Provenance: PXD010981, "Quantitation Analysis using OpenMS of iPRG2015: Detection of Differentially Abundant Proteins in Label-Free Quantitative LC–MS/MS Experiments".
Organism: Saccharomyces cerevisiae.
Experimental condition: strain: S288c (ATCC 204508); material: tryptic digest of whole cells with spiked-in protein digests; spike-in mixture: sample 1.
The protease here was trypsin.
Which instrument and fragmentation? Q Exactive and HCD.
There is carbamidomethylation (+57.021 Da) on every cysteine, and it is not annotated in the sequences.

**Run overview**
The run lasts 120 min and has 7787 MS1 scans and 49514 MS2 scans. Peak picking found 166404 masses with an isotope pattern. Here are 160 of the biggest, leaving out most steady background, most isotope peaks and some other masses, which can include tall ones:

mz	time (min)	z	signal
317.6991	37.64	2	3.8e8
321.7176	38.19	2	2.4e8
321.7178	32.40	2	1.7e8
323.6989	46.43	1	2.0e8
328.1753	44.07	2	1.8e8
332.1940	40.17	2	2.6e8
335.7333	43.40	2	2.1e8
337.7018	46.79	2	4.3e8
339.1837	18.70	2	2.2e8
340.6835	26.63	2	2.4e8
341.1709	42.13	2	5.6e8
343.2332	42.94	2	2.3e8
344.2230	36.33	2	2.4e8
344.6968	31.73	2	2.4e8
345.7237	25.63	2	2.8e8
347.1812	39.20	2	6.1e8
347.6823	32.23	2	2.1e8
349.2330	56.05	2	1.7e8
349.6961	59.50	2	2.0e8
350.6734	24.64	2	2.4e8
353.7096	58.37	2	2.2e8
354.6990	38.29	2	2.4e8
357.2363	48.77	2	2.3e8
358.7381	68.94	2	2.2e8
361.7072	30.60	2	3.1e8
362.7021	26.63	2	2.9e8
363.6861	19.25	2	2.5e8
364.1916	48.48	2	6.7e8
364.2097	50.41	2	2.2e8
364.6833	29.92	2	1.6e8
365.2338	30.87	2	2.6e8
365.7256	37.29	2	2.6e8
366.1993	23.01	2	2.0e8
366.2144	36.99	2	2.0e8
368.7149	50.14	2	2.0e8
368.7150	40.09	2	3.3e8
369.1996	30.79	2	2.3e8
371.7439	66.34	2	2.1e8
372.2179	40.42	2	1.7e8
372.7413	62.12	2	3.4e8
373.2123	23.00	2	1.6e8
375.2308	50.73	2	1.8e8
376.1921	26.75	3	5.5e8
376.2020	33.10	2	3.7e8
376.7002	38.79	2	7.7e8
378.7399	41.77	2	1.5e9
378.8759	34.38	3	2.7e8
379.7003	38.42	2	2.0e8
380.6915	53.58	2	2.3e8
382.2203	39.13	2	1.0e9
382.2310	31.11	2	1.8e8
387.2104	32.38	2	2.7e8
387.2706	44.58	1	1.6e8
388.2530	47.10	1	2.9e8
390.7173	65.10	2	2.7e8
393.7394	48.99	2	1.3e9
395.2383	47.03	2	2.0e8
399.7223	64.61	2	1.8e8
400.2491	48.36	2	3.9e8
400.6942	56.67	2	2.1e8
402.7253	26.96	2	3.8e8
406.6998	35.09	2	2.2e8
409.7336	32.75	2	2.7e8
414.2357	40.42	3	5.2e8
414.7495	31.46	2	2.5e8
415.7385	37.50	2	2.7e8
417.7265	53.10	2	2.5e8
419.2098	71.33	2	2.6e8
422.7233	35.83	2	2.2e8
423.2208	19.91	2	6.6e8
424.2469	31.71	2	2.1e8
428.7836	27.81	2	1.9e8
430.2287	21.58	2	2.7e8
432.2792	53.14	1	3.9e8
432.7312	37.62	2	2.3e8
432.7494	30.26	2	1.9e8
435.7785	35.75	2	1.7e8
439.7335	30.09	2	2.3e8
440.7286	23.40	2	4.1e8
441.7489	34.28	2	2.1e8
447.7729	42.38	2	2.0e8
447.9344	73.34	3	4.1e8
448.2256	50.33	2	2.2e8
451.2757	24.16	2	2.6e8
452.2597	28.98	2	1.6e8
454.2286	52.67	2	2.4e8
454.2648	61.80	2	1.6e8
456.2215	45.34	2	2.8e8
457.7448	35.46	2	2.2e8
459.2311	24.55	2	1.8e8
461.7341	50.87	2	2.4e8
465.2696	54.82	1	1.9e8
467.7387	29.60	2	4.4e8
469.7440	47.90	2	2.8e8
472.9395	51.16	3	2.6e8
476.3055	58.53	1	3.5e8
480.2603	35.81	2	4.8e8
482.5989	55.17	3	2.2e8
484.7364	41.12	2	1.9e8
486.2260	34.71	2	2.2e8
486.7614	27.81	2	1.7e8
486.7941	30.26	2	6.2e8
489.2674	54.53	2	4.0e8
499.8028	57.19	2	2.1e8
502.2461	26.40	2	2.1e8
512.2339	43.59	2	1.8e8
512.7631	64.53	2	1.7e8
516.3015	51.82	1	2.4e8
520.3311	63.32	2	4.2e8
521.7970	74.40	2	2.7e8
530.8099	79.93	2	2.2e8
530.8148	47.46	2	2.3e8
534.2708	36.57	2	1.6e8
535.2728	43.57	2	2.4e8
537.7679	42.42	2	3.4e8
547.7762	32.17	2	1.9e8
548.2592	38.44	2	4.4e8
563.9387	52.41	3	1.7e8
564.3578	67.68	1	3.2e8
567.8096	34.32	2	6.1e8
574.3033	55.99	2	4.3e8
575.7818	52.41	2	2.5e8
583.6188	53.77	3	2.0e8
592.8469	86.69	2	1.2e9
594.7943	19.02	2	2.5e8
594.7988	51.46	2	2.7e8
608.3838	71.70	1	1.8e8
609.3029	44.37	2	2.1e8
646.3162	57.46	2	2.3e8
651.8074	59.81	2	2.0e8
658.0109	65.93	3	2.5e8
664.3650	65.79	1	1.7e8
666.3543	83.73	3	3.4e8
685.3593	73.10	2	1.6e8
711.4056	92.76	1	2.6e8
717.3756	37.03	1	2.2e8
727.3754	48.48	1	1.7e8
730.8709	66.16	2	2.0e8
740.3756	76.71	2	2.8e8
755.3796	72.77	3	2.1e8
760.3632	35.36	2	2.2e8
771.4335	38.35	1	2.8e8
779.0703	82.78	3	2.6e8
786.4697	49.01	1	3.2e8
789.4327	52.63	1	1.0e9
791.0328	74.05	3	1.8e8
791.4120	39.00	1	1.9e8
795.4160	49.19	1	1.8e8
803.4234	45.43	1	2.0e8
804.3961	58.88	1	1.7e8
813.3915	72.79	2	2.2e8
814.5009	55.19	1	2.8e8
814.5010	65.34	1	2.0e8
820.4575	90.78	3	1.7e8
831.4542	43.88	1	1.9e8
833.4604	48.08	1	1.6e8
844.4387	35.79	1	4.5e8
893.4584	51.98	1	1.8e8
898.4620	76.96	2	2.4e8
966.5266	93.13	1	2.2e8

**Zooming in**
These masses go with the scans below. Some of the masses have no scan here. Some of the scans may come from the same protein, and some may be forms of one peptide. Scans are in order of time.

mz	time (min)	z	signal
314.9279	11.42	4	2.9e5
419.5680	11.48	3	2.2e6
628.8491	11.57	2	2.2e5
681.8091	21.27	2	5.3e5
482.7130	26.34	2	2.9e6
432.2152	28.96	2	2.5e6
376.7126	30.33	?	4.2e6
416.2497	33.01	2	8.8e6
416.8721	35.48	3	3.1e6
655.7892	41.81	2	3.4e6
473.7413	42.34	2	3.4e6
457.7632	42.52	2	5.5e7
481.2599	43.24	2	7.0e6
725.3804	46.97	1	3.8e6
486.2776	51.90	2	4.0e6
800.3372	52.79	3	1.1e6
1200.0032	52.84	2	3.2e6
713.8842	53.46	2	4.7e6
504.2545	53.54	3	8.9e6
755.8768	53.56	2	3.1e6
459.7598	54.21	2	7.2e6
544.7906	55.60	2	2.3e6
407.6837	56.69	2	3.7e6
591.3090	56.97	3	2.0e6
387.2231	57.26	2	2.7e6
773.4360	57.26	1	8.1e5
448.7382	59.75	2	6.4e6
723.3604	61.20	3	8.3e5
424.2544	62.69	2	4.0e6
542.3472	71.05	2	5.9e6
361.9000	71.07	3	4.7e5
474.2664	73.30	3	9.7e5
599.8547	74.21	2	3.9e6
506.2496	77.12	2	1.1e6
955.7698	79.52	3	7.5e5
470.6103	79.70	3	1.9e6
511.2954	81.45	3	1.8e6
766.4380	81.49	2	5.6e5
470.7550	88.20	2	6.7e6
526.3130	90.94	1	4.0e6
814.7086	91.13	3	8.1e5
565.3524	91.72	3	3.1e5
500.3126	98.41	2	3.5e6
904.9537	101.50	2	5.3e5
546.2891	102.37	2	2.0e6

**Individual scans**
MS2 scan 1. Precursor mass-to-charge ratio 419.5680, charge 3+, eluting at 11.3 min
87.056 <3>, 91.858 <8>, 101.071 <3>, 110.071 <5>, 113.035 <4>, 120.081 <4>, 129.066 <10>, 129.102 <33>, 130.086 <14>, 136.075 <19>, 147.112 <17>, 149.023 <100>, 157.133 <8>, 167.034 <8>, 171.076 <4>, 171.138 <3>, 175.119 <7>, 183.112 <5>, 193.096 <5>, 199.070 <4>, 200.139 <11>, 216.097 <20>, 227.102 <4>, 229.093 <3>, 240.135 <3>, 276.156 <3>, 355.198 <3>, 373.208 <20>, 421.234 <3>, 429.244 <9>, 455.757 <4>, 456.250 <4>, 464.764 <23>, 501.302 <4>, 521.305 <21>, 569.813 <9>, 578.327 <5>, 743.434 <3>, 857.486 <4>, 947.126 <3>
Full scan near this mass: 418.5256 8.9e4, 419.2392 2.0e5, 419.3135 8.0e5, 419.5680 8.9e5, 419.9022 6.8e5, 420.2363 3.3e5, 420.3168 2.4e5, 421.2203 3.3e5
Peak labels:
147.112 → y(1) +K
276.156 → y(2) +E
373.208 → y(3) +P
501.302 → y(4) +K
743.434 → y(6) +NK
857.486 → y(7) +N
429.244 → y(7)²⁺
464.764 → y(8)²⁺ +A
521.305 → y(9)²⁺ +L
578.327 → y(10)²⁺ +N
216.097 → b(2) +TN
129.102 → y(1)-H2O
130.086 → y(1)-NH3
355.198 → y(3)-H2O
455.757 → y(8)-H2O²⁺
456.250 → y(8)-NH3²⁺
569.813 → y(10)-NH3²⁺
199.070 → b(2)-NH3
87.056 → immonium N
Suggested sequence: TNLANNKKPEK (0.99)
Protein: Protein GVP36 (GVP36, P40531)

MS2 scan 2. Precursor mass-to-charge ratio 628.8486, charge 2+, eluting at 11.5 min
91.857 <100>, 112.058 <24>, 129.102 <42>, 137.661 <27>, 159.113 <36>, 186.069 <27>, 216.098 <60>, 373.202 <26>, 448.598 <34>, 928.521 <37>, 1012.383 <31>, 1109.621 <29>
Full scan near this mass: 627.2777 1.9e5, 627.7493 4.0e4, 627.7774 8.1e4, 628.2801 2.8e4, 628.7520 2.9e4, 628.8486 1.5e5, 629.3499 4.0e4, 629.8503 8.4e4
Peak labels:
373.202 → y(3) +PEK
928.521 → y(8)
216.098 → b(2) +TN
129.102 → y(1)-H2O
Suggested sequence: TNLANNKKPEK (0.90)
Protein: Protein GVP36 (GVP36, P40531)

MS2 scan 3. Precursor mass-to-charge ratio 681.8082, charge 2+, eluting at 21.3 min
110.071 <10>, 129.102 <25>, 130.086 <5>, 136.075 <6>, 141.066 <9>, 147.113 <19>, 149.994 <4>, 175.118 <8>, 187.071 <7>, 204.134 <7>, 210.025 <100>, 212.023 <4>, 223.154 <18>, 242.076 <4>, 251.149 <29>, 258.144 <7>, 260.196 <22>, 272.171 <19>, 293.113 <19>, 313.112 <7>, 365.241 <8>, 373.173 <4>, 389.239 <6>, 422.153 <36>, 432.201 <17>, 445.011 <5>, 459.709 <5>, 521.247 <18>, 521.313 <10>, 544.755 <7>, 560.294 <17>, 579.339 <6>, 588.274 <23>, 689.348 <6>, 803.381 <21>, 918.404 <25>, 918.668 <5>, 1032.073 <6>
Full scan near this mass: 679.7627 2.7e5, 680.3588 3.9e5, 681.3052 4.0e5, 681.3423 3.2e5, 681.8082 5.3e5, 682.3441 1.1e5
Peak labels:
175.118 → y(1) +R
272.171 → y(2) +P
432.201 → y(3) +C
560.294 → y(4) +K
803.381 → y(6) +NE
918.404 → y(7) +D
459.709 → y(7)²⁺
544.755 → y(9)²⁺ +GL
588.274 → y(10)²⁺ +S
187.071 → b(2) +AD
313.112 → b(4)-H2O
258.144 → internal SGL
373.173 → internal DSGL
Suggested sequence: ADSGLDNEKCPR as its M+1 isotope (0.99)
Protein: Methylthioribose-1-phosphate isomerase (MRI1, Q06489)

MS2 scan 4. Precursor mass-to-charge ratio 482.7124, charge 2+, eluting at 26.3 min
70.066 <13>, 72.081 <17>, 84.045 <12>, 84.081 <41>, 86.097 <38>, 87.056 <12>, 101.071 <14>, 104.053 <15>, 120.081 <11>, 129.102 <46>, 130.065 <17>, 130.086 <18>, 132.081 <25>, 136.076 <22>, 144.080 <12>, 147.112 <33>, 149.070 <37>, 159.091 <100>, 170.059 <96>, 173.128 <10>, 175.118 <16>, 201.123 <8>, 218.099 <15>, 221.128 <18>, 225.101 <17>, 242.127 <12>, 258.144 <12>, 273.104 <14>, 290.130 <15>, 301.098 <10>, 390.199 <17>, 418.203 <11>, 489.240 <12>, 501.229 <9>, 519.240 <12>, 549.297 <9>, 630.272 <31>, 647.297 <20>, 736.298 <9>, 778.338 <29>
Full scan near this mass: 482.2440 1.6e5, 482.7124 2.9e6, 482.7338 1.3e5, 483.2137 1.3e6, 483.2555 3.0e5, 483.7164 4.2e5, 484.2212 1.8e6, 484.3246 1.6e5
Peak labels:
147.112 → y(1) +K
390.199 → y(3) +NE
519.240 → y(4) +E
647.297 → y(5) +Q
778.338 → y(6) +M
129.102 → y(1)-H2O
130.086 → y(1)-NH3
258.144 → y(2)-H2O
501.229 → y(4)-H2O
630.272 → y(5)-NH3
290.130 → a(2)
84.045 → immonium E-H2O
84.081 → immonium K-NH3
87.056 → immonium N
101.071 → immonium Q
104.053 → immonium M
159.091 → immonium W
Suggested sequence: WMQENEK (0.99)
Protein: Glycolipid 2-alpha-mannosyltransferase (KRE2, P27809)

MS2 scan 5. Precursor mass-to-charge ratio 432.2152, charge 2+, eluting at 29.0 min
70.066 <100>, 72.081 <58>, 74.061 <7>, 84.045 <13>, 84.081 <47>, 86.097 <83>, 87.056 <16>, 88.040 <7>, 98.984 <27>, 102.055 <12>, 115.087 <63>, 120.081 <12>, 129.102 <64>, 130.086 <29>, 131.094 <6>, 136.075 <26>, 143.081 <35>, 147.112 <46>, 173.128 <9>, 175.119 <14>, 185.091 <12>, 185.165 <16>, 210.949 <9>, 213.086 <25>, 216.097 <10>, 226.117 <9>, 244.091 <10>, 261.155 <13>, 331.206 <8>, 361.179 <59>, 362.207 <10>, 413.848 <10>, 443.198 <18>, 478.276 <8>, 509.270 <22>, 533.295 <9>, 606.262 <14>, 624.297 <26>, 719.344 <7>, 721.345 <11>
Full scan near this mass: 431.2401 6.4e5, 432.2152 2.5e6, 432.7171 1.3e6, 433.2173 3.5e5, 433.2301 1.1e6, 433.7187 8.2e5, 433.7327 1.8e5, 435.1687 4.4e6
Peak labels:
147.112 → y(1) +K
261.155 → y(2) +N
509.270 → y(4) +FT
624.297 → y(5) +D
721.345 → y(6) +P
361.179 → y(6)²⁺
143.081 → b(2) +AA
129.102 → y(1)-H2O
130.086 → y(1)-NH3
115.087 → a(2)
185.091 → internal PD-CO
213.086 → internal PD
216.097 → internal TN
70.066 → immonium P
74.061 → immonium T
84.081 → immonium K-NH3
87.056 → immonium N
88.040 → immonium D
120.081 → immonium F
Suggested sequence: AAPDFTNK (0.99)
Protein: Ribosome assembly protein 3 (RSA3, Q05942)

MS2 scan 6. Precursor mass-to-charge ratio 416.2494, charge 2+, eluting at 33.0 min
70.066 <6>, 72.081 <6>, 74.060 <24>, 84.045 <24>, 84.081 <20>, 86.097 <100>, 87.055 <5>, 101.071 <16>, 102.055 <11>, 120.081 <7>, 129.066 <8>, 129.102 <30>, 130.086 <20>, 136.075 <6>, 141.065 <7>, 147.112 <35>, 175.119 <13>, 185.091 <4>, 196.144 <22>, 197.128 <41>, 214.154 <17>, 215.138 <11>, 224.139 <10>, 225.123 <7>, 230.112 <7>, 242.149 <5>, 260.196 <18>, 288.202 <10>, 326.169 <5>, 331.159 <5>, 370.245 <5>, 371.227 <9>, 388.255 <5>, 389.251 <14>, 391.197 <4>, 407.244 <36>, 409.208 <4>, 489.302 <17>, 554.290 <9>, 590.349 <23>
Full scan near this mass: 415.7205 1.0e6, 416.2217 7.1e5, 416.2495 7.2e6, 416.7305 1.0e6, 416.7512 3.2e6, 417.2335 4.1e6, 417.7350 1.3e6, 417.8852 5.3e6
Peak labels:
147.112 → y(1) +K
260.196 → y(2) +L
388.255 → y(3) +Q
489.302 → y(4) +T
590.349 → y(5) +T
242.149 → b(2) +QL
129.102 → y(1)-H2O
130.086 → y(1)-NH3
370.245 → y(3)-H2O
371.227 → y(3)-NH3
224.139 → b(2)-H2O
225.123 → b(2)-NH3
326.169 → b(3)-NH3
554.290 → b(5)-H2O
101.071 → a(1)
214.154 → a(2)
407.244 → p-H2O²⁺
197.128 → internal LT-H2O
215.138 → internal LT
230.112 → internal TQ
331.159 → internal TTQ
74.060 → immonium T
84.045 → immonium Q-NH3
84.081 → immonium K-NH3
86.097 → immonium L/I
Suggested sequence: QLTTQLK (0.99)
Protein: Protein GCN20 (GCN20, P43535)

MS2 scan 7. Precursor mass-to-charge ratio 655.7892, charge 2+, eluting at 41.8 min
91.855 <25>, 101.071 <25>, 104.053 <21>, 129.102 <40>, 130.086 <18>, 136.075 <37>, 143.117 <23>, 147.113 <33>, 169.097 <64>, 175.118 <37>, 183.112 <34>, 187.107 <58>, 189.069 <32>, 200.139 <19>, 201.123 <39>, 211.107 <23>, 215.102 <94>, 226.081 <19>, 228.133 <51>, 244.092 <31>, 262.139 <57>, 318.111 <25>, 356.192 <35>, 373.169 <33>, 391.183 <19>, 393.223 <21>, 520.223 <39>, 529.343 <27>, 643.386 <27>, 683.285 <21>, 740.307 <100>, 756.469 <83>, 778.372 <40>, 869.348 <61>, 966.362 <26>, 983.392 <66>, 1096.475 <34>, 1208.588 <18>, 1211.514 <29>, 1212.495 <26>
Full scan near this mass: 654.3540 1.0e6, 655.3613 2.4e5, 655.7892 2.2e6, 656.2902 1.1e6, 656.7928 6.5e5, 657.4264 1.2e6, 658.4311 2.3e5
Peak labels:
147.113 → y(1) +K
262.139 → y(2) +D
391.183 → y(3) +E
520.223 → y(4) +E
683.285 → y(5) +Y
740.307 → y(6) +G
869.348 → y(7) +E
983.392 → y(8) +N
1096.475 → y(9) +L
215.102 → b(2) +VD
129.102 → y(1)-H2O
130.086 → y(1)-NH3
373.169 → y(3)-H2O
966.362 → y(8)-NH3
187.107 → a(2)
200.139 → internal LN-CO
226.081 → internal NE-H2O
228.133 → internal LN
244.092 → internal NE
136.075 → immonium Y
Suggested sequence: VDLNEGYEEDK (0.99)
Protein: Essential for maintenance of the cell wall protein 1 (EMW1, P42842)

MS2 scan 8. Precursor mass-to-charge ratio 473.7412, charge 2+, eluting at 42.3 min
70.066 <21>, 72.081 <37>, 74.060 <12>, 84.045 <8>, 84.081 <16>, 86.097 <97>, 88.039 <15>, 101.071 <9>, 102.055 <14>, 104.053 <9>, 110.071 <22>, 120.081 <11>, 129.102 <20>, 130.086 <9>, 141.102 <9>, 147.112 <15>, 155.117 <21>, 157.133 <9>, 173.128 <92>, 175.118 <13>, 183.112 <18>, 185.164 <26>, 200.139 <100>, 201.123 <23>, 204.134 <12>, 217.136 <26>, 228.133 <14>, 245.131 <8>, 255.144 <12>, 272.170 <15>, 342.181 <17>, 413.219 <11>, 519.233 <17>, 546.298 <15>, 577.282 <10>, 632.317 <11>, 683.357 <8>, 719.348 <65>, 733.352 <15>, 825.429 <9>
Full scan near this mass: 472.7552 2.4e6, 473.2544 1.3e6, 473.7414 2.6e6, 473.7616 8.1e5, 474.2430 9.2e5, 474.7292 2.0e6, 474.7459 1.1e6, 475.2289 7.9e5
Peak labels:
175.118 → y(1) +R
272.170 → y(2) +P
519.233 → y(4) +SC
632.317 → y(5) +I
719.348 → y(6) +S
228.133 → b(2) +NI
255.144 → y(2)-NH3
200.139 → a(2)
173.128 → internal IS-CO
183.112 → internal IS-H2O
201.123 → internal IS
70.066 → immonium P
86.097 → immonium L/I
Suggested sequence: NISISCPR (0.99)
Protein: Nucleolar complex protein 14 (NOP14, Q99207)

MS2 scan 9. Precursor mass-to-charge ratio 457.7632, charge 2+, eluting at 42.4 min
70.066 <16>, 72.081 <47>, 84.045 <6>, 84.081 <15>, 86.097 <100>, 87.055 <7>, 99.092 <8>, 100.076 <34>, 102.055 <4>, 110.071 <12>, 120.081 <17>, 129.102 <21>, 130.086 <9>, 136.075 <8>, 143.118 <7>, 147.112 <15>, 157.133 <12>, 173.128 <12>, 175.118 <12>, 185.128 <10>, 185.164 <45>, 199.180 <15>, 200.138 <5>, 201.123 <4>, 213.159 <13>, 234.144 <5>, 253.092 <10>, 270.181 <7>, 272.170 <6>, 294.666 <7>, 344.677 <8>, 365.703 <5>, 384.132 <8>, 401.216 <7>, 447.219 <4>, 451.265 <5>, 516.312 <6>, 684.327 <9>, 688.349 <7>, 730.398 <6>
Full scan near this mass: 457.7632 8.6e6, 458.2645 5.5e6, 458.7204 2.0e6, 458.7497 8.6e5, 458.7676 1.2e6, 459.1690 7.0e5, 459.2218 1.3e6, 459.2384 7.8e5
Peak labels:
147.112 → y(1) +K
688.349 → y(6)
344.677 → y(6)²⁺
401.216 → y(7)²⁺ +I
129.102 → y(1)-H2O
130.086 → y(1)-NH3
199.180 → a(2)
70.066 → immonium P
72.081 → immonium V
84.045 → immonium E-H2O
84.081 → immonium K-NH3
86.097 → immonium L/I
102.055 → immonium E
Suggested sequence: LIPVDTEK (0.55) or IVPLSEEK (0.30)
Protein: Cytochrome c oxidase assembly protein COX11, mitochondrial (COX11, P19516), if the peptide is right

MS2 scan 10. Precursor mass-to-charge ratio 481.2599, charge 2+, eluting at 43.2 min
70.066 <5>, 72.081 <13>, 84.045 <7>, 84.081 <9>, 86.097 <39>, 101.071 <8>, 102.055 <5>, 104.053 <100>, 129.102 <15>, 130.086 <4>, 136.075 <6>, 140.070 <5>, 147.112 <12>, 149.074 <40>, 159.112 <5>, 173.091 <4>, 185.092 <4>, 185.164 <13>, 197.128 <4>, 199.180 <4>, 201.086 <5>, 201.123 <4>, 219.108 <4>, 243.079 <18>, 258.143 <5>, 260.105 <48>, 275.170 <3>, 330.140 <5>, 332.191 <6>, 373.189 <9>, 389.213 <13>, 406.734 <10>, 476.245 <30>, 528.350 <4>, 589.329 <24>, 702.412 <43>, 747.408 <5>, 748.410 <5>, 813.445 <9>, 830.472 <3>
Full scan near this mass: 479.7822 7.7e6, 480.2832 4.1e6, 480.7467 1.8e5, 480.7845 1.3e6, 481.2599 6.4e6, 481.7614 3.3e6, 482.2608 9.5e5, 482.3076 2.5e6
Peak labels:
147.112 → y(1) +K
275.170 → y(2) +Q
332.191 → y(3) +G
389.213 → y(4) +G
476.245 → y(5) +S
589.329 → y(6) +L
702.412 → y(7) +L
830.472 → y(8) +Q
260.105 → b(2) +MQ
373.189 → b(3) +L
129.102 → y(1)-H2O
130.086 → y(1)-NH3
258.143 → y(2)-NH3
813.445 → y(8)-NH3
406.734 → y(8)-H2O²⁺
243.079 → b(2)-NH3
201.123 → internal LS
330.140 → internal SGGQ
84.045 → immonium Q-NH3
84.081 → immonium K-NH3
86.097 → immonium L/I
101.071 → immonium Q
104.053 → immonium M
Suggested sequence: MQLLSGGQK (0.99)
Protein: Protein GCN20 (GCN20, P43535)

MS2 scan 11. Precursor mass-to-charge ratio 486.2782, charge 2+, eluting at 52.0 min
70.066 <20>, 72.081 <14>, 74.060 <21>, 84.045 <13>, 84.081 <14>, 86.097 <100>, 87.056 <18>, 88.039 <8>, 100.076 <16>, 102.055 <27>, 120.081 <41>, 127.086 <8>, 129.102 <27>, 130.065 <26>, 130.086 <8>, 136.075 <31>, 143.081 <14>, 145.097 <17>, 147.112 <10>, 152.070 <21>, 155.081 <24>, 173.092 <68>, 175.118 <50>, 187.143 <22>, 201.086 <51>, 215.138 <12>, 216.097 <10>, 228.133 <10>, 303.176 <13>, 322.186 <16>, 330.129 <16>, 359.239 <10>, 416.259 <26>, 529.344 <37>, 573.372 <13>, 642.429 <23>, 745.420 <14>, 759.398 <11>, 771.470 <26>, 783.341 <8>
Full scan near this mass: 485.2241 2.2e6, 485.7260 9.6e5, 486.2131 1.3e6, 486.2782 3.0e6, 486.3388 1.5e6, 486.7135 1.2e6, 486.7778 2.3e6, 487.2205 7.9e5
Peak labels:
175.118 → y(1) +R
303.176 → y(2) +Q
416.259 → y(3) +L
529.344 → y(4) +L
642.429 → y(5) +I
771.470 → y(6) +E
201.086 → b(2) +AE
330.129 → b(3) +E
173.092 → a(2)
84.045 → immonium E-H2O
86.097 → immonium L/I
102.055 → immonium E
Suggested sequence: AEEILLQR (0.99)
Protein: Essential for maintenance of the cell wall protein 1 (EMW1, P42842)

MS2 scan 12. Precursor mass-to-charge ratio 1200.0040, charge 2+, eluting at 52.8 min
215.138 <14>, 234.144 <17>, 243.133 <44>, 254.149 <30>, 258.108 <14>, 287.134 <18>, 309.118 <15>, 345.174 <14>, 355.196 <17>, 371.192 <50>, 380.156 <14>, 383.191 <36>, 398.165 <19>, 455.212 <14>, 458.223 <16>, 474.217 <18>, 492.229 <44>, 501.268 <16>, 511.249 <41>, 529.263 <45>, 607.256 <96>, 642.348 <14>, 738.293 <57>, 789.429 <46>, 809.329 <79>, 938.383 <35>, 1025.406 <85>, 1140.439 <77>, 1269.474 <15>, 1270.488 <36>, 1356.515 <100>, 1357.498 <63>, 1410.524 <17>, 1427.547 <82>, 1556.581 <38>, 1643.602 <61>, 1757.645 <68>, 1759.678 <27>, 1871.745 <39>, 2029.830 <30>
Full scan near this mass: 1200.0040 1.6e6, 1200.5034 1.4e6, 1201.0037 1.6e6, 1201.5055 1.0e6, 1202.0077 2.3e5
Peak labels:
234.144 → y(2) +SK
492.229 → y(4) +EE
607.256 → y(5) +D
738.293 → y(6) +M
809.329 → y(7) +A
938.383 → y(8) +E
1025.406 → y(9) +S
1140.439 → y(10) +D
1269.474 → y(11) +E
1356.515 → y(12) +S
1427.547 → y(13) +A
1556.581 → y(14) +E
1643.602 → y(15) +S
1757.645 → y(16) +N
243.133 → b(2) +LE
371.192 → b(3) +Q
458.223 → b(4) +S
529.263 → b(5) +A
642.348 → b(6) +L
345.174 → y(3)-H2O
474.217 → y(4)-H2O
1410.524 → y(13)-NH3
511.249 → b(5)-H2O
215.138 → a(2)
501.268 → a(5)
258.108 → internal EQ
287.134 → internal QSA
Suggested sequence: LEQSALNSEASEDSEAMDEESK (0.99)
Protein: Glycolipid 2-alpha-mannosyltransferase (KRE2, P27809)

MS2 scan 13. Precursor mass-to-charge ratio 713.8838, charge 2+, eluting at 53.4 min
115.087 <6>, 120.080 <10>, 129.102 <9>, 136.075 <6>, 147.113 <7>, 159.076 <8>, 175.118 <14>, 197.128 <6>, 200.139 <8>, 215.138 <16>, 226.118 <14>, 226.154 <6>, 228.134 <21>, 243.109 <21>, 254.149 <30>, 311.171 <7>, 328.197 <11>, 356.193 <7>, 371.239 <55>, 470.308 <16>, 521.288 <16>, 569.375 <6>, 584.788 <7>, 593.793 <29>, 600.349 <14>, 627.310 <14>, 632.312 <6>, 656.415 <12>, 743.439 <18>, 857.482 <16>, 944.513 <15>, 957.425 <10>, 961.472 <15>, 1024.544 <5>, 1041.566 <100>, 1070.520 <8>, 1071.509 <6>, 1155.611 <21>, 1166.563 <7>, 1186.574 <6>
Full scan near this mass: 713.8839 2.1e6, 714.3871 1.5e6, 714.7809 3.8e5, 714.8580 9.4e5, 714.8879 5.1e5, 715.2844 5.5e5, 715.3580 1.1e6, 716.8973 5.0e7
Peak labels:
175.118 → y(1) +R
371.239 → y(3) +PV
470.308 → y(4) +V
569.375 → y(5) +V
743.439 → y(7) +SS
857.482 → y(8) +N
944.513 → y(9) +S
1041.566 → y(10) +P
521.288 → y(10)²⁺
1155.611 → y(11) +N
159.076 → b(2) +GT
1024.544 → y(10)-NH3
254.149 → b(3)-H2O
197.128 → internal VP
200.139 → internal IN-CO
215.138 → internal TI
228.134 → internal IN
Suggested sequence: GTINPSNSSVVPVR (0.99)
Protein: Serine/threonine-protein kinase YPK1 (YPK1, P12688)
Probably mixed in: AGNIISNEPGYYK (2+), giving y(1) 147.113, b(3) 243.109, b(4) 356.193, y(5) 627.310, y(8) 957.425, y(9) 1070.520

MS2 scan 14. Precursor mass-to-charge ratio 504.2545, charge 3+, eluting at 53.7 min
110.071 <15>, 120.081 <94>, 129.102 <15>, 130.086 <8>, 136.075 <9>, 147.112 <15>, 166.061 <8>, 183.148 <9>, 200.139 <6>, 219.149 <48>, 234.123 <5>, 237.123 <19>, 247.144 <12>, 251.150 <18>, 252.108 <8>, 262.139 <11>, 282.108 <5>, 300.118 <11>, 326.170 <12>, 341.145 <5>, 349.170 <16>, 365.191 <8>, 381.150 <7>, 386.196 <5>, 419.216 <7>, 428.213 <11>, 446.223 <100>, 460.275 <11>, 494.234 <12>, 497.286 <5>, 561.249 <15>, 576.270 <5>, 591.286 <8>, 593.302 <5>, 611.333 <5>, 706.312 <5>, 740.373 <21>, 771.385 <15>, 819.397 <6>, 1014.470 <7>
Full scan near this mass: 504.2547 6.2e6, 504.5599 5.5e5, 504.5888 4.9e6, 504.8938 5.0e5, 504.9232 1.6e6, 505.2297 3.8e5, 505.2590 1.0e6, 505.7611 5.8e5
Peak labels:
147.112 → y(1) +K
262.139 → y(2) +D
349.170 → y(3) +S
446.223 → y(4) +P
561.249 → y(5) +D
771.385 → y(7) +PI
386.196 → y(7)²⁺
1014.470 → y(9) +NE
576.270 → y(10)²⁺ +H
247.144 → b(2) +FV
497.286 → b(4) +IH
611.333 → b(5) +N
740.373 → b(6) +E
419.216 → b(7)²⁺ +P
129.102 → y(1)-H2O
130.086 → y(1)-NH3
428.213 → y(4)-H2O
219.149 → a(2)
251.150 → internal IH
252.108 → internal HN
282.108 → internal DPS-H2O
300.118 → internal DPS
326.170 → internal PID
341.145 → internal NEP
365.191 → internal IHN
381.150 → internal HNE
494.234 → internal IHNE
110.071 → immonium H
120.081 → immonium F
Suggested sequence: FVIHNEPIDPSDK (0.99)
Protein: Long-chain-fatty-acid--CoA ligase 4 (FAA4, P47912)

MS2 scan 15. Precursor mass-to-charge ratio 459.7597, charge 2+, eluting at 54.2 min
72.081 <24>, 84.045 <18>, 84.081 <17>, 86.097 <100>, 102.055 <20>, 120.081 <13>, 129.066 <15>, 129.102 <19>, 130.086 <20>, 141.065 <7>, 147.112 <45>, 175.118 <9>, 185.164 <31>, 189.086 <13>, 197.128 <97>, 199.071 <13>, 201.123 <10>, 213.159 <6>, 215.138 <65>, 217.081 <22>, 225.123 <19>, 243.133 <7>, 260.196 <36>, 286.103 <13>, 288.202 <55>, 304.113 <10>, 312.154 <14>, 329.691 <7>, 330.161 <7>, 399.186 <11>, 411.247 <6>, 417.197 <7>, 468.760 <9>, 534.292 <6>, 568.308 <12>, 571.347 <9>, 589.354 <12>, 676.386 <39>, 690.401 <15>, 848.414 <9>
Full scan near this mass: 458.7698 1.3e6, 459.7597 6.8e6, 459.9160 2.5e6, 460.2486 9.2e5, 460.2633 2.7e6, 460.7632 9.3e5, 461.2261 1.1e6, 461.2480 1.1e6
Peak labels:
147.112 → y(1) +K
260.196 → y(2) +L
589.354 → y(5) +ESI
676.386 → y(6) +S
243.133 → b(2) +EL
330.161 → b(3) +S
129.102 → y(1)-H2O
130.086 → y(1)-NH3
571.347 → y(5)-H2O
329.691 → y(6)-H2O²⁺
225.123 → b(2)-H2O
312.154 → b(3)-H2O
102.055 → a(1)
215.138 → a(2)
189.086 → internal SE-CO
199.071 → internal SE-H2O
201.123 → internal LS
217.081 → internal SE
286.103 → internal SES-H2O
304.113 → internal SES
417.197 → internal LSES
84.045 → immonium E-H2O
84.081 → immonium K-NH3
86.097 → immonium L/I
Suggested sequence: ELSESILK (0.60) or anything else (0.40)
Protein: Protein GCN20 (GCN20, P43535), if the peptide is right

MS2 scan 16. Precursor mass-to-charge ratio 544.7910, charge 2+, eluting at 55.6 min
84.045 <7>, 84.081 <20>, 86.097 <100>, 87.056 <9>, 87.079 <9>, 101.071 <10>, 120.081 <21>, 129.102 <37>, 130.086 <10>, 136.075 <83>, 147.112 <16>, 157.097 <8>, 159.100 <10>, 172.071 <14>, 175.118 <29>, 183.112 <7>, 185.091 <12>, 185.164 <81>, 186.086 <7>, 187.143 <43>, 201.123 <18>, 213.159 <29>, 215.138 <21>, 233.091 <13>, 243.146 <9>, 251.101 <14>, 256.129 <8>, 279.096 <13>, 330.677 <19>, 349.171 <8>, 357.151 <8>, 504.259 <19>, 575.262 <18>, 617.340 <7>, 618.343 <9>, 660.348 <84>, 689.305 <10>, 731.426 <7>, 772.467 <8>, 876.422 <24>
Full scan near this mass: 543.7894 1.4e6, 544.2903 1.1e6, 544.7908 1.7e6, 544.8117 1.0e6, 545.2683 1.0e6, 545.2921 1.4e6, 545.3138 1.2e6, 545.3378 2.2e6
Peak labels:
175.118 → y(1) +R
660.348 → y(6)
330.677 → y(6)²⁺
876.422 → y(8) +TD
213.159 → b(2) +LV
185.164 → a(2)
157.097 → internal PS-CO
183.112 → internal VT-H2O
185.091 → internal PS
201.123 → internal VT
256.129 → internal PSA
86.097 → immonium L/I
Suggested sequence: LVTDPSAMVR (0.90)
Protein: AP-3 complex subunit beta (APL6, P46682)

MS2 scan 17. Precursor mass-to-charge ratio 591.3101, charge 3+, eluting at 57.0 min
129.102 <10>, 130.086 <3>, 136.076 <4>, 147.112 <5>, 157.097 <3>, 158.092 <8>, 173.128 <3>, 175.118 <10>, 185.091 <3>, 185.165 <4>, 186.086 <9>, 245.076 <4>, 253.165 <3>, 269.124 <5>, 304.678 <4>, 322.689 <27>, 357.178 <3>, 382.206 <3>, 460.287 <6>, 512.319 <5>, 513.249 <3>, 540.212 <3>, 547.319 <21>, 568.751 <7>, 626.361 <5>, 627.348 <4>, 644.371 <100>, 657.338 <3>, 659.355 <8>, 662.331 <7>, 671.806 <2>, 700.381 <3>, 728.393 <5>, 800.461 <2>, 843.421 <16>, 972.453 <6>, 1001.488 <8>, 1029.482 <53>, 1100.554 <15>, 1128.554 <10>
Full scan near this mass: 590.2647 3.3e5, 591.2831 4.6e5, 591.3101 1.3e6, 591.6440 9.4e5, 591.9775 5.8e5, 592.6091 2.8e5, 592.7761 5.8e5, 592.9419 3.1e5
Peak labels:
175.118 → y(1) +R
460.287 → y(4) +TAI
547.319 → y(5) +S
644.371 → y(6) +P
322.689 → y(6)²⁺
800.461 → y(8) +GV
512.319 → b(4)
728.393 → b(6) +SE
843.421 → b(7) +D
972.453 → b(8) +E
1029.482 → b(9) +G
1128.554 → b(10) +V
158.092 → y(1)-NH3
626.361 → y(6)-H2O
627.348 → y(6)-NH3
253.165 → b(2)-NH3
1001.488 → a(9)
1100.554 → a(10)
129.102 → internal GV-CO
157.097 → internal GV
185.091 → internal PS
245.076 → internal ED
357.178 → internal PSTA
Suggested sequence: IRLESEDEGVPSTAIR (0.99)
Protein: Cyclin-dependent kinase 1 (CDC28, P00546)

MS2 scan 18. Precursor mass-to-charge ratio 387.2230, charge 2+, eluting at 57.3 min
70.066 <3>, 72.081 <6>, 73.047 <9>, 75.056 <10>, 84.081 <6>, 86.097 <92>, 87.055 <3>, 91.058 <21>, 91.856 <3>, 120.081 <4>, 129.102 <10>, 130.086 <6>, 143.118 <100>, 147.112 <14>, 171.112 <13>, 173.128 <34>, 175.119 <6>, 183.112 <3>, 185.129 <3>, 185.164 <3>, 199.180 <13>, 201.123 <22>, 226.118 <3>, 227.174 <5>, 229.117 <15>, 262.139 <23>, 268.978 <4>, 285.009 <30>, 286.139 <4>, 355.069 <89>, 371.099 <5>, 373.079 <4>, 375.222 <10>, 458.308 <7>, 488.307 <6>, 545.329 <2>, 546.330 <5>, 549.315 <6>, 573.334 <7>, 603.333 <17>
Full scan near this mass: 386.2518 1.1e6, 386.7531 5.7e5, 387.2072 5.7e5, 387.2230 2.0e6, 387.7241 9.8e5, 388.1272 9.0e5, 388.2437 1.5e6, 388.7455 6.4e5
Peak labels:
147.112 → y(1) +K
262.139 → y(2) +D
375.222 → y(3) +L
488.307 → y(4) +L
603.333 → y(5) +D
171.112 → b(2) +GI
286.139 → b(3) +D
129.102 → y(1)-H2O
130.086 → y(1)-NH3
143.118 → a(2)
199.180 → internal LL-CO
201.123 → internal ID-CO
227.174 → internal LL
229.117 → internal ID
84.081 → immonium K-NH3
86.097 → immonium L/I
Suggested sequence: GIDLLDK (0.99)
Protein: Cyclin-dependent kinase 1 (CDC28, P00546)

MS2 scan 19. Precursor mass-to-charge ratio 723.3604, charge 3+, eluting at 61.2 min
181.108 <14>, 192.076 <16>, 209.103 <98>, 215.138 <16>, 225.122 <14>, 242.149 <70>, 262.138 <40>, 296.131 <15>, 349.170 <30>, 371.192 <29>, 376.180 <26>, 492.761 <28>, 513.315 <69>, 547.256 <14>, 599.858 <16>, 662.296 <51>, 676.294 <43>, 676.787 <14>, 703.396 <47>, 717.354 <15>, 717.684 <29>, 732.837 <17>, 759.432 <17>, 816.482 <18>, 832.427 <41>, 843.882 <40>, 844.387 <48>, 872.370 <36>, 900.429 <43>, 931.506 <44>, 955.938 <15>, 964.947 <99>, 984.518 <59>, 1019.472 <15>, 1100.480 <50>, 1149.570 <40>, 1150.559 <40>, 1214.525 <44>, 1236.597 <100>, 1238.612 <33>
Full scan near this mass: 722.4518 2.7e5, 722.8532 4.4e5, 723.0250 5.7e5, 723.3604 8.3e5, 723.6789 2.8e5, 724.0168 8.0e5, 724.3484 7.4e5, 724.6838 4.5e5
Peak labels:
262.138 → y(2) +DK
349.170 → y(3) +S
703.396 → y(6) +IQI
816.482 → y(7) +L
872.370 → b(7)
1100.480 → b(9) +LD
1214.525 → b(10) +N
676.294 → b(11)²⁺ +H
732.837 → b(12)²⁺ +L
717.354 → p-NH3³⁺
717.684 → p-NH3³⁺ 13C
Suggested sequence: LDNEREDLDNHLIQISDK as its M+1 isotope (0.90)
Protein: Protein GCN20 (GCN20, P43535)

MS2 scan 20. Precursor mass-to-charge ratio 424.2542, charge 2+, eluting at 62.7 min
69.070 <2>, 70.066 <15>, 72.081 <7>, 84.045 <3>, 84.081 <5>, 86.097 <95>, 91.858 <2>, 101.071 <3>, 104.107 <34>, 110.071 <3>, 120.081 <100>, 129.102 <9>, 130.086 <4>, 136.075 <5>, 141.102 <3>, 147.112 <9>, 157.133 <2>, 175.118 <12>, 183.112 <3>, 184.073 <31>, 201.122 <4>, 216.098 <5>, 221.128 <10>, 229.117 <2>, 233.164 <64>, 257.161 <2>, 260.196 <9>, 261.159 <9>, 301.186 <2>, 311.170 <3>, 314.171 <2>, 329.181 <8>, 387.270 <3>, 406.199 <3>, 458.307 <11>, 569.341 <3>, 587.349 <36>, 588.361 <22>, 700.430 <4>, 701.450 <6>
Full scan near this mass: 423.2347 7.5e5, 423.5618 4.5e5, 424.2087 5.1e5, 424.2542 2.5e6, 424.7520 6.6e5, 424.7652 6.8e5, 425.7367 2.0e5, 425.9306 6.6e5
Peak labels:
175.118 → y(1) +R
387.270 → y(3) +LV
458.307 → y(4) +A
587.349 → y(5) +E
700.430 → y(6) +I
261.159 → b(2) +FI
257.161 → y(2)-NH3
569.341 → y(5)-H2O
233.164 → a(2)
314.171 → internal IEA
72.081 → immonium V
84.045 → immonium E-H2O
86.097 → immonium L/I
120.081 → immonium F
Suggested sequence: FIEALVR (0.99)
Protein: AP-3 complex subunit beta (APL6, P46682)

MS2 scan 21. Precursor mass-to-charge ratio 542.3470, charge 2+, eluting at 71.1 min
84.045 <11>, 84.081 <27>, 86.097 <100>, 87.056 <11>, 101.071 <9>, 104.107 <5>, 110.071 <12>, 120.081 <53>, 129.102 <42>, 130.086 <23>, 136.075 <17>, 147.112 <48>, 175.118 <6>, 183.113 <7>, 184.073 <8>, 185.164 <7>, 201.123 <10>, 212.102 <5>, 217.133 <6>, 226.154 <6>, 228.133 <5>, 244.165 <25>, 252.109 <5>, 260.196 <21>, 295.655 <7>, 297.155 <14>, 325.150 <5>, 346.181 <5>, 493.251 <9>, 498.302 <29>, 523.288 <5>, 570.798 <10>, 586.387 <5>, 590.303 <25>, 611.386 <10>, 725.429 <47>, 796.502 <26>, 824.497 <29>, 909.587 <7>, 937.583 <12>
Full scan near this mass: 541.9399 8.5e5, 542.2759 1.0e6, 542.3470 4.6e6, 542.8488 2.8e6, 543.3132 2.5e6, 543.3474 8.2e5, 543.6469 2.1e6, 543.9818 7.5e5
Peak labels:
147.112 → y(1) +K
260.196 → y(2) +L
586.387 → y(5) +INV
498.302 → b(4)
611.386 → b(5) +I
725.429 → b(6) +N
824.497 → b(7) +V
937.583 → b(8) +L
129.102 → y(1)-H2O
130.086 → y(1)-NH3
796.502 → a(7)
909.587 → a(8)
228.133 → internal IN
84.081 → immonium K-NH3
86.097 → immonium L/I
87.056 → immonium N
Suggested sequence: RLLDINVLK (0.99)
Protein: Protein GCN20 (GCN20, P43535)

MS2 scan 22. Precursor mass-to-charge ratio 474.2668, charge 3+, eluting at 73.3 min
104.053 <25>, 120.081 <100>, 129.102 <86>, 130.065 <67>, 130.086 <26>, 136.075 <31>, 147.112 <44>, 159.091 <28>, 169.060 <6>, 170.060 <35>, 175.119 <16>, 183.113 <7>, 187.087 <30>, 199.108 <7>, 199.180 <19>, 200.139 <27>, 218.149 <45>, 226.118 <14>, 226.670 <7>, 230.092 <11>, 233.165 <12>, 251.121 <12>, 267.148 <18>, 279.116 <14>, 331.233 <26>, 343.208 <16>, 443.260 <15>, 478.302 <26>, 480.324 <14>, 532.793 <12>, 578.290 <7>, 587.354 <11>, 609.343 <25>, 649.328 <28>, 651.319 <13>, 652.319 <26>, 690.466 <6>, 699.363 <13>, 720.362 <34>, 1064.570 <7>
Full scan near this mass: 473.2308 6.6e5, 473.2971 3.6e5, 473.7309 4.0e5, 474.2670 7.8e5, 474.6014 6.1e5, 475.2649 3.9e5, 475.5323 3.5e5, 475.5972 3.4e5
Peak labels:
147.112 → y(1) +K
218.149 → y(2) +A
331.233 → y(3) +L
478.302 → y(4) +F
609.343 → y(5) +M
1064.570 → y(10)
532.793 → y(10)²⁺
699.363 → b(7)
129.102 → y(1)-H2O
130.086 → y(1)-NH3
200.139 → y(2)-H2O
104.053 → immonium M
120.081 → immonium F
Suggested sequence: LDKPTSGLMFLAK (0.99)
Protein: Bifunctional protein RIB2 (RIB2, Q12362)

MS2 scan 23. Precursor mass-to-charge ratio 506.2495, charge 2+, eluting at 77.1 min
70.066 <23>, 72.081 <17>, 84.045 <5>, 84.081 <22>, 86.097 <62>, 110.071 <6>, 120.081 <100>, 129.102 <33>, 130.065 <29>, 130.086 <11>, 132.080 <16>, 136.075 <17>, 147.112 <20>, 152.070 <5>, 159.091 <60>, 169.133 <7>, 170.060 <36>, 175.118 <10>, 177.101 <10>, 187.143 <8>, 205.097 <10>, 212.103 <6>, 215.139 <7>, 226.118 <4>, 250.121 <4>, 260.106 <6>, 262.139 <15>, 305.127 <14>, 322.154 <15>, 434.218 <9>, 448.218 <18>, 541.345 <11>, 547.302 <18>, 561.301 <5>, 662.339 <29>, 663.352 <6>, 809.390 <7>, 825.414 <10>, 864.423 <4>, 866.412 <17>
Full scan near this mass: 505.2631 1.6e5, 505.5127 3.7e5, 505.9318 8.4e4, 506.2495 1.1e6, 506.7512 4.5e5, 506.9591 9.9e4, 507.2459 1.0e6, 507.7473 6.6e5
Peak labels:
147.112 → y(1) +K
262.139 → y(2) +D
448.218 → y(3) +W
561.301 → y(4) +L
825.414 → y(6) +YT
129.102 → y(1)-H2O
130.086 → y(1)-NH3
322.154 → a(2)
84.081 → immonium K-NH3
86.097 → immonium L/I
136.075 → immonium Y
159.091 → immonium W
Suggested sequence: WYTLWDK (0.99)
Protein: Zinc-dependent endopolyphosphatase (PPN2, P40152)

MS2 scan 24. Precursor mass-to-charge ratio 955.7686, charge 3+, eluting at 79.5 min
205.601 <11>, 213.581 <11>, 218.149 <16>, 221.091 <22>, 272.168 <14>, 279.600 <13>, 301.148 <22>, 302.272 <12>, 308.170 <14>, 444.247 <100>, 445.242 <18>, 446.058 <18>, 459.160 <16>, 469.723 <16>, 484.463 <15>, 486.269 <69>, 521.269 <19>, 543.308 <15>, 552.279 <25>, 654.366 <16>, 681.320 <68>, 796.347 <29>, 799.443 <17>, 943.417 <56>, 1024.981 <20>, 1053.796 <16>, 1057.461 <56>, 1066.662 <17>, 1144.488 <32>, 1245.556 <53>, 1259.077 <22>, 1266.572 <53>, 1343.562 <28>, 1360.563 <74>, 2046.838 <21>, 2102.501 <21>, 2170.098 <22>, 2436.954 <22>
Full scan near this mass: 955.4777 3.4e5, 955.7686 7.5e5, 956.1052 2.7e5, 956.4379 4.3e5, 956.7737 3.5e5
Peak labels:
552.279 → y(4)
681.320 → y(5) +E
796.347 → y(6) +D
943.417 → y(7) +F
1057.461 → y(8) +N
1144.488 → y(9) +S
1245.556 → y(10) +T
1360.563 → y(11) +D
1266.572 → y(22)²⁺
221.091 → b(2) +GY
301.148 → internal VSN
486.269 → internal PPYK
Suggested sequence: GYIPPYKPAVSNSMDTSNFDEEFTR (0.90)
Protein: Serine/threonine-protein kinase YPK1 (YPK1, P12688)

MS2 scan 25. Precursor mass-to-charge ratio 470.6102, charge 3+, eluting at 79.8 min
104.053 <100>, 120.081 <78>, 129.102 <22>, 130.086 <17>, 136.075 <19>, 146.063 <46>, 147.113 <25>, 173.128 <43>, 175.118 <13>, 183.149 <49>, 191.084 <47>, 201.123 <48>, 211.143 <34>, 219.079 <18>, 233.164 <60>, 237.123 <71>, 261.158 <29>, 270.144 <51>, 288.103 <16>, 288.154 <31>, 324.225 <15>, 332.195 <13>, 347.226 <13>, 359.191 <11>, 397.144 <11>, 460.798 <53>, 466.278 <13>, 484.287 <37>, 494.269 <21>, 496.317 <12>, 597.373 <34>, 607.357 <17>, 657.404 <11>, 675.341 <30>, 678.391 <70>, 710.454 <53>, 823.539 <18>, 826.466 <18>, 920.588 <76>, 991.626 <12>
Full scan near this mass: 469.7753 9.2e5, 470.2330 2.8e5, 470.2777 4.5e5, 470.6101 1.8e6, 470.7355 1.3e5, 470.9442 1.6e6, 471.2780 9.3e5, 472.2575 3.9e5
Peak labels:
147.113 → y(1) +K
347.226 → y(3) +TV
484.287 → y(4) +H
597.373 → y(5) +L
710.454 → y(6) +I
823.539 → y(7) +I
920.588 → y(8) +P
460.798 → y(8)²⁺
991.626 → y(9) +A
496.317 → y(9)²⁺
219.079 → b(2) +MS
129.102 → y(1)-H2O
130.086 → y(1)-NH3
466.278 → y(4)-H2O
288.103 → b(3)-H2O
191.084 → a(2)
173.128 → internal SL-CO
183.149 → internal PI-CO
201.123 → internal SL
211.143 → internal PI
270.144 → internal SSL-H2O
288.154 → internal SSL
324.225 → internal PII
359.191 → internal SSLA
104.053 → immonium M
Suggested sequence: MSSLAPIILHTVK (0.99)
Protein: AP-3 complex subunit beta (APL6, P46682)

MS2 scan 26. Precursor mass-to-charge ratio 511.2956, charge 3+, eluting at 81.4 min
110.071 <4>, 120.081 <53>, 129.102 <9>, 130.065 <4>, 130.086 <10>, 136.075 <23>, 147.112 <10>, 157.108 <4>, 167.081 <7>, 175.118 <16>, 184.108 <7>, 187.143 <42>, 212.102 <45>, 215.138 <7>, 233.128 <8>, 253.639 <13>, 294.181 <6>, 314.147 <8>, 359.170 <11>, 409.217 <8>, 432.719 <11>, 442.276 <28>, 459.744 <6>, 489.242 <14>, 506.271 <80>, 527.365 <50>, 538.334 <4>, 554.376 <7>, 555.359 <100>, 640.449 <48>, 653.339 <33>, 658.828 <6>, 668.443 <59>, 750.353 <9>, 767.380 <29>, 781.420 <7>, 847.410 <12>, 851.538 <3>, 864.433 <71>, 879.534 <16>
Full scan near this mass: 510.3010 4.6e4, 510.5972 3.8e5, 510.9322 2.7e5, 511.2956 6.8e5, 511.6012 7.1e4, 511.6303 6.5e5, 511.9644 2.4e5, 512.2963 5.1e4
Peak labels:
175.118 → y(1) +R
409.217 → y(3) +YA
506.271 → y(4) +P
253.639 → y(4)²⁺
653.339 → y(5) +F
767.380 → y(6) +N
864.433 → y(7) +P
432.719 → y(7)²⁺
442.276 → b(4)
555.359 → b(5) +I
668.443 → b(6) +I
879.534 → b(8) +PN
157.108 → y(1)-H2O
489.242 → y(4)-NH3
750.353 → y(6)-NH3
847.410 → y(7)-NH3
538.334 → b(5)-NH3
527.365 → a(5)
640.449 → a(6)
851.538 → a(8)
184.108 → internal PN-CO
187.143 → internal IT-CO
212.102 → internal PN
215.138 → internal IT
359.170 → internal PNF
120.081 → immonium F
136.075 → immonium Y
Suggested sequence: RITAIIPNFPYAR (0.99)
Protein: Ribose-phosphate pyrophosphokinase 3 (PRS3, P38689)

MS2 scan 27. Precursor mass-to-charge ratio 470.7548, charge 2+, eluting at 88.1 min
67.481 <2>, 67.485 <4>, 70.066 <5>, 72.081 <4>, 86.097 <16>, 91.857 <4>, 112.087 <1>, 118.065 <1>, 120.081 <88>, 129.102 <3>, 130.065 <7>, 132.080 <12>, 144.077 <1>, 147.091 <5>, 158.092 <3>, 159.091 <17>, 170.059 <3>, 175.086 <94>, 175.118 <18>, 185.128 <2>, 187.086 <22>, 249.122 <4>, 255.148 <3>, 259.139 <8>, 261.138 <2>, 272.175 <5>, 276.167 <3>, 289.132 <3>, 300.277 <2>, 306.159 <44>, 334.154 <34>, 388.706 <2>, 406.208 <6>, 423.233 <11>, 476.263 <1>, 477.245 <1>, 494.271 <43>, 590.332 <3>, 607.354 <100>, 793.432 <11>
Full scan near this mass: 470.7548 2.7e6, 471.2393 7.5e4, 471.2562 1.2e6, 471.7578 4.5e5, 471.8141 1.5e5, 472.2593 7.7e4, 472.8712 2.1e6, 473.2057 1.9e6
Peak labels:
175.118 → y(1) +R
276.167 → y(2) +T
423.233 → y(3) +F
494.271 → y(4) +A
607.354 → y(5) +L
793.432 → y(6) +W
334.154 → b(2) +FW
158.092 → y(1)-NH3
259.139 → y(2)-NH3
406.208 → y(3)-NH3
476.263 → y(4)-H2O
477.245 → y(4)-NH3
590.332 → y(5)-NH3
388.706 → y(6)-NH3²⁺
306.159 → a(2)
185.128 → internal LA
249.122 → internal FT
86.097 → immonium L/I
112.087 → immonium R-NH3
120.081 → immonium F
159.091 → immonium W
Suggested sequence: FWLAFTR (0.99)
Protein: Actin-related protein 2/3 complex subunit 3 (ARC18, Q05933)

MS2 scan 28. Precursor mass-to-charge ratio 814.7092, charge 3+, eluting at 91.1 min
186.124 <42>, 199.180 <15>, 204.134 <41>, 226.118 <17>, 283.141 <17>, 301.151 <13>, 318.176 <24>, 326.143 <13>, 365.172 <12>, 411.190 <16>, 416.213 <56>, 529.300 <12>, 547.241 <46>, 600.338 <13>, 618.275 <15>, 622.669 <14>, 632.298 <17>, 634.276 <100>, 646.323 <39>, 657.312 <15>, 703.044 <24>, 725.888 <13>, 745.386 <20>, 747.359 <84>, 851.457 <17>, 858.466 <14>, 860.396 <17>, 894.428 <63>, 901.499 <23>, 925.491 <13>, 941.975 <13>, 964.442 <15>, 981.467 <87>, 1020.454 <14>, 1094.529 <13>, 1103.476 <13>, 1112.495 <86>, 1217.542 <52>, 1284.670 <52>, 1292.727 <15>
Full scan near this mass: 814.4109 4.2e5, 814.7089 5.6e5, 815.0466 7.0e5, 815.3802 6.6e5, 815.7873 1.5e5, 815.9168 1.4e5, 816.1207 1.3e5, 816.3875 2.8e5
Peak labels:
204.134 → y(2) +GK
318.176 → y(3) +N
547.241 → y(5) +ND
634.276 → y(6) +S
747.359 → y(7) +L
894.428 → y(8) +F
981.467 → y(9) +S
1112.495 → y(10) +M
632.298 → b(5)
745.386 → b(6) +L
1217.542 → b(10)
186.124 → y(2)-H2O
301.151 → y(3)-NH3
964.442 → y(9)-NH3
226.118 → b(2)-NH3
657.312 → b(11)-NH3²⁺
618.275 → internal PEYLD
Suggested sequence: KNPEYLDENNLMSFLSNDNGK (0.99)
Protein: Glycolipid 2-alpha-mannosyltransferase (KRE2, P27809)

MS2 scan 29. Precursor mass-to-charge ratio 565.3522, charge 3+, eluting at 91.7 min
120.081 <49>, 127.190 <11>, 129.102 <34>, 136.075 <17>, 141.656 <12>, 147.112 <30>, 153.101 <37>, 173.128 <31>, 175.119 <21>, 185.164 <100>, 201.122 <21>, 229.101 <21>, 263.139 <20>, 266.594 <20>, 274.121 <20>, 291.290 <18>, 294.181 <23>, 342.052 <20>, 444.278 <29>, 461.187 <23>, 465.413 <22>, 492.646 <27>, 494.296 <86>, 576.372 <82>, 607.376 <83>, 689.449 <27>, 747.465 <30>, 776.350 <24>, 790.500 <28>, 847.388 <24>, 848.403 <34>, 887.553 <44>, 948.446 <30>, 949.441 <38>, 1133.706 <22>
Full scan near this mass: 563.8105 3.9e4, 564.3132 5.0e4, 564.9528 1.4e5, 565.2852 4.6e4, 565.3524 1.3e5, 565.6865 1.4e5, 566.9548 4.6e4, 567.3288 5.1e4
Peak labels:
147.112 → y(1) +K
576.372 → y(5)
689.449 → y(6) +I
790.500 → y(7) +T
887.553 → y(8) +P
444.278 → y(8)²⁺
747.465 → y(14)²⁺
201.122 → b(2) +LS
494.296 → b(5) +PPV
129.102 → y(1)-H2O
173.128 → a(2)
294.181 → internal PPV
607.376 → internal PPVSLL
Suggested sequence: LSPPVSLLPTISTLKK (0.90)
Protein: Zinc-dependent endopolyphosphatase (PPN2, P40152)

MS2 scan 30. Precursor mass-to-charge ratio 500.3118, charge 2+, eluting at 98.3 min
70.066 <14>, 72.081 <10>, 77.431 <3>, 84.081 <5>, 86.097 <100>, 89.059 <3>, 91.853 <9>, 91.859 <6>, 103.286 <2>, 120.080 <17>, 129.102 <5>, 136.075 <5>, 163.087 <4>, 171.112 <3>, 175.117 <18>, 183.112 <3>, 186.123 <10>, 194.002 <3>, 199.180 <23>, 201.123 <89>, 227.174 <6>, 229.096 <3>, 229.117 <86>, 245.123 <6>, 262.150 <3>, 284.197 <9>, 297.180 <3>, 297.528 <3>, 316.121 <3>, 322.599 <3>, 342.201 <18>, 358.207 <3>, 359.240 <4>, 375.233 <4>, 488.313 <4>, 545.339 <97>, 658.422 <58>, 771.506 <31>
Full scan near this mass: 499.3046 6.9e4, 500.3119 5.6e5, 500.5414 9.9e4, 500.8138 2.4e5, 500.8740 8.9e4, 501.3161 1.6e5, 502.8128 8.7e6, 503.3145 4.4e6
Peak labels:
175.117 → y(1) +R
262.150 → y(2) +S
375.233 → y(3) +L
488.313 → y(4) +L
545.339 → y(5) +G
658.422 → y(6) +I
771.506 → y(7) +L
229.117 → b(2) +DL
342.201 → b(3) +L
245.123 → y(2)-NH3
358.207 → y(3)-NH3
201.123 → a(2)
171.112 → internal IG
199.180 → internal LL-CO
227.174 → internal LL
284.197 → internal LIG
86.097 → immonium L/I
Suggested sequence: DLLIGLLSR (0.99)
Protein: Serine/threonine-protein kinase YPK1 (YPK1, P12688) (or a close relative)

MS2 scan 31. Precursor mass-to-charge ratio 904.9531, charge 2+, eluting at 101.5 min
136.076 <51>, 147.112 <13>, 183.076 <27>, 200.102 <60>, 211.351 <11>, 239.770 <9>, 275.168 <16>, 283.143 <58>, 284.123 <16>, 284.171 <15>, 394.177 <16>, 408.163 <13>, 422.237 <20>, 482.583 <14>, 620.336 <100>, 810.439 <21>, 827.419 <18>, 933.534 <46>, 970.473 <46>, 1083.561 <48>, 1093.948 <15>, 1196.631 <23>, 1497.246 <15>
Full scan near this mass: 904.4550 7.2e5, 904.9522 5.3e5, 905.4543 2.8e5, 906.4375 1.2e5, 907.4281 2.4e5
Peak labels:
147.112 → y(1) +K
284.171 → y(2) +H
810.439 → y(7)
970.473 → y(8) +C
1083.561 → y(9) +L
1196.631 → y(10) +L
394.177 → b(3)-H2O
283.143 → a(2)
136.076 → immonium Y
Suggested sequence: FYTAELLCALDNLHK as its M+1 isotope (0.90)
Protein: Serine/threonine-protein kinase YPK1 (YPK1, P12688)

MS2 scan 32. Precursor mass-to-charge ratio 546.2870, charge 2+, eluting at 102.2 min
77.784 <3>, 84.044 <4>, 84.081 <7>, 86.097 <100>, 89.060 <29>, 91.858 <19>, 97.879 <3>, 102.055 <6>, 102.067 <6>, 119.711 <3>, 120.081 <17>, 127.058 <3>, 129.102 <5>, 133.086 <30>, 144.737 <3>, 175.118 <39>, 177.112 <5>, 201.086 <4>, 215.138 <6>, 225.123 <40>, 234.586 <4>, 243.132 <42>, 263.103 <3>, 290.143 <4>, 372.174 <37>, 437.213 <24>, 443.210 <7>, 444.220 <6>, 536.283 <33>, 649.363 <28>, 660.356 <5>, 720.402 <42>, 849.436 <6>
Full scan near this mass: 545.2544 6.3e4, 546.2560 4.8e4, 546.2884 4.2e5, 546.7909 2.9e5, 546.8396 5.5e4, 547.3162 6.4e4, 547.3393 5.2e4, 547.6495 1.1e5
Peak labels:
175.118 → y(1) +R
290.143 → y(2) +D
437.213 → y(3) +F
536.283 → y(4) +V
649.363 → y(5) +I
720.402 → y(6) +A
849.436 → y(7) +E
243.132 → b(2) +(ac)-SL
372.174 → b(3) +E
443.210 → b(4) +A
225.123 → b(2)-H2O
102.055 → a(1)
215.138 → a(2)
201.086 → internal EA
263.103 → internal FD
84.044 → immonium E-H2O
86.097 → immonium L/I
120.081 → immonium F
Suggested sequence: (ac)-SLEAIVFDR (0.99)
Protein: Methylthioribose-1-phosphate isomerase (MRI1, Q06489)

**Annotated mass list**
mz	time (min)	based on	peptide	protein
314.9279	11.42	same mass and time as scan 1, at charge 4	TNLANNKKPEK	GVP36
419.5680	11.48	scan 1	TNLANNKKPEK	GVP36
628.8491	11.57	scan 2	TNLANNKKPEK	GVP36
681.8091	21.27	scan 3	ADSGLDNEKCPR as its M+1 isotope	MRI1
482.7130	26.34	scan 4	WMQENEK	KRE2
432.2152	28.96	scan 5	AAPDFTNK	RSA3
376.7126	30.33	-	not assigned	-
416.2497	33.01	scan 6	QLTTQLK	GCN20
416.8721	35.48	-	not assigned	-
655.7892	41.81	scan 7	VDLNEGYEEDK	EMW1
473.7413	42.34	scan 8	NISISCPR	NOP14
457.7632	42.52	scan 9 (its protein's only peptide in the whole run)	LIPVDTEK (uncertain)	COX11, if the peptide is right (rests on one peptide)
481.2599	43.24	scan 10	MQLLSGGQK	GCN20
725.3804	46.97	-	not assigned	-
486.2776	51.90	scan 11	AEEILLQR	EMW1
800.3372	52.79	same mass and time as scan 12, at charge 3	LEQSALNSEASEDSEAMDEESK	KRE2
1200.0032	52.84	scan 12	LEQSALNSEASEDSEAMDEESK	KRE2
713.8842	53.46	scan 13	GTINPSNSSVVPVR	YPK1
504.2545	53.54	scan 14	FVIHNEPIDPSDK	FAA4
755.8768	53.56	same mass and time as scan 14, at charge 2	FVIHNEPIDPSDK	FAA4
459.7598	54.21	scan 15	ELSESILK (uncertain)	GCN20, if the peptide is right
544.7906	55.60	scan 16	LVTDPSAMVR	APL6
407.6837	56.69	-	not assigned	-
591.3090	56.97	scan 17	IRLESEDEGVPSTAIR	CDC28
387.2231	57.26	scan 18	GIDLLDK	CDC28
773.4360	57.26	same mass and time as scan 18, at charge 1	GIDLLDK	CDC28
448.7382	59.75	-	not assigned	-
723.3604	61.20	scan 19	LDNEREDLDNHLIQISDK as its M+1 isotope	GCN20
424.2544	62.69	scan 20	FIEALVR	APL6
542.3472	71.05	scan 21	RLLDINVLK	GCN20
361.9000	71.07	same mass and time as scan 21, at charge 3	RLLDINVLK	GCN20
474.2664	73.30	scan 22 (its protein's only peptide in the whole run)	LDKPTSGLMFLAK	RIB2 (rests on one peptide)
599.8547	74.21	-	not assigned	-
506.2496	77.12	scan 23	WYTLWDK	PPN2
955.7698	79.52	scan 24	GYIPPYKPAVSNSMDTSNFDEEFTR	YPK1
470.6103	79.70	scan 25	MSSLAPIILHTVK	APL6
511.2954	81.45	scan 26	RITAIIPNFPYAR	PRS3
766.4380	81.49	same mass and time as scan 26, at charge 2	RITAIIPNFPYAR	PRS3
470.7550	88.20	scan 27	FWLAFTR	ARC18
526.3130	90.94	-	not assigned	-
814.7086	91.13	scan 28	KNPEYLDENNLMSFLSNDNGK	KRE2
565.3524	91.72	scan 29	LSPPVSLLPTISTLKK	PPN2
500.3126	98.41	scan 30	DLLIGLLSR	YPK1 (or a close relative)
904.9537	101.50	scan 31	FYTAELLCALDNLHK as its M+1 isotope	YPK1
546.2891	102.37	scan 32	(ac)-SLEAIVFDR	MRI1

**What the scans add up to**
- Scans 3 and 32: 2 peptides of Methylthioribose-1-phosphate isomerase (MRI1, Q06489). These scans cover residues 2-10 and 212-223 of its 411 residues.
- Scans 4, 12 and 28: 3 peptides of Glycolipid 2-alpha-mannosyltransferase (KRE2, P27809). These scans cover residues 67-88, 263-269 and 297-317 of its 442 residues.
- Scans 6, 10, 19 and 21: 4 peptides of Protein GCN20 (GCN20, P43535). These scans cover residues 76-82, 97-105, 317-334 and 648-656 of its 752 residues. Scan 15 may belong here too.
- Scans 7 and 11: 2 peptides of Essential for maintenance of the cell wall protein 1 (EMW1, P42842). These scans cover residues 360-370 and 555-562 of its 904 residues.
- Scans 13, 24, 30 and 31: 4 peptides of Serine/threonine-protein kinase YPK1 (YPK1, P12688). These scans cover residues 56-69, 449-463, 574-582 and 614-638 of its 680 residues. 1 of the peptides could also come from a close relative.
- Scans 16, 20 and 25: 3 peptides of AP-3 complex subunit beta (APL6, P46682). These scans cover residues 147-159, 161-170 and 339-345 of its 809 residues.
- Scans 17 and 18: 2 peptides of Cyclin-dependent kinase 1 (CDC28, P00546). These scans cover residues 42-57 and 268-274 of its 298 residues.
- Scans 23 and 29: 2 peptides of Zinc-dependent endopolyphosphatase (PPN2, P40152). These scans cover residues 37-52 and 257-263 of its 326 residues.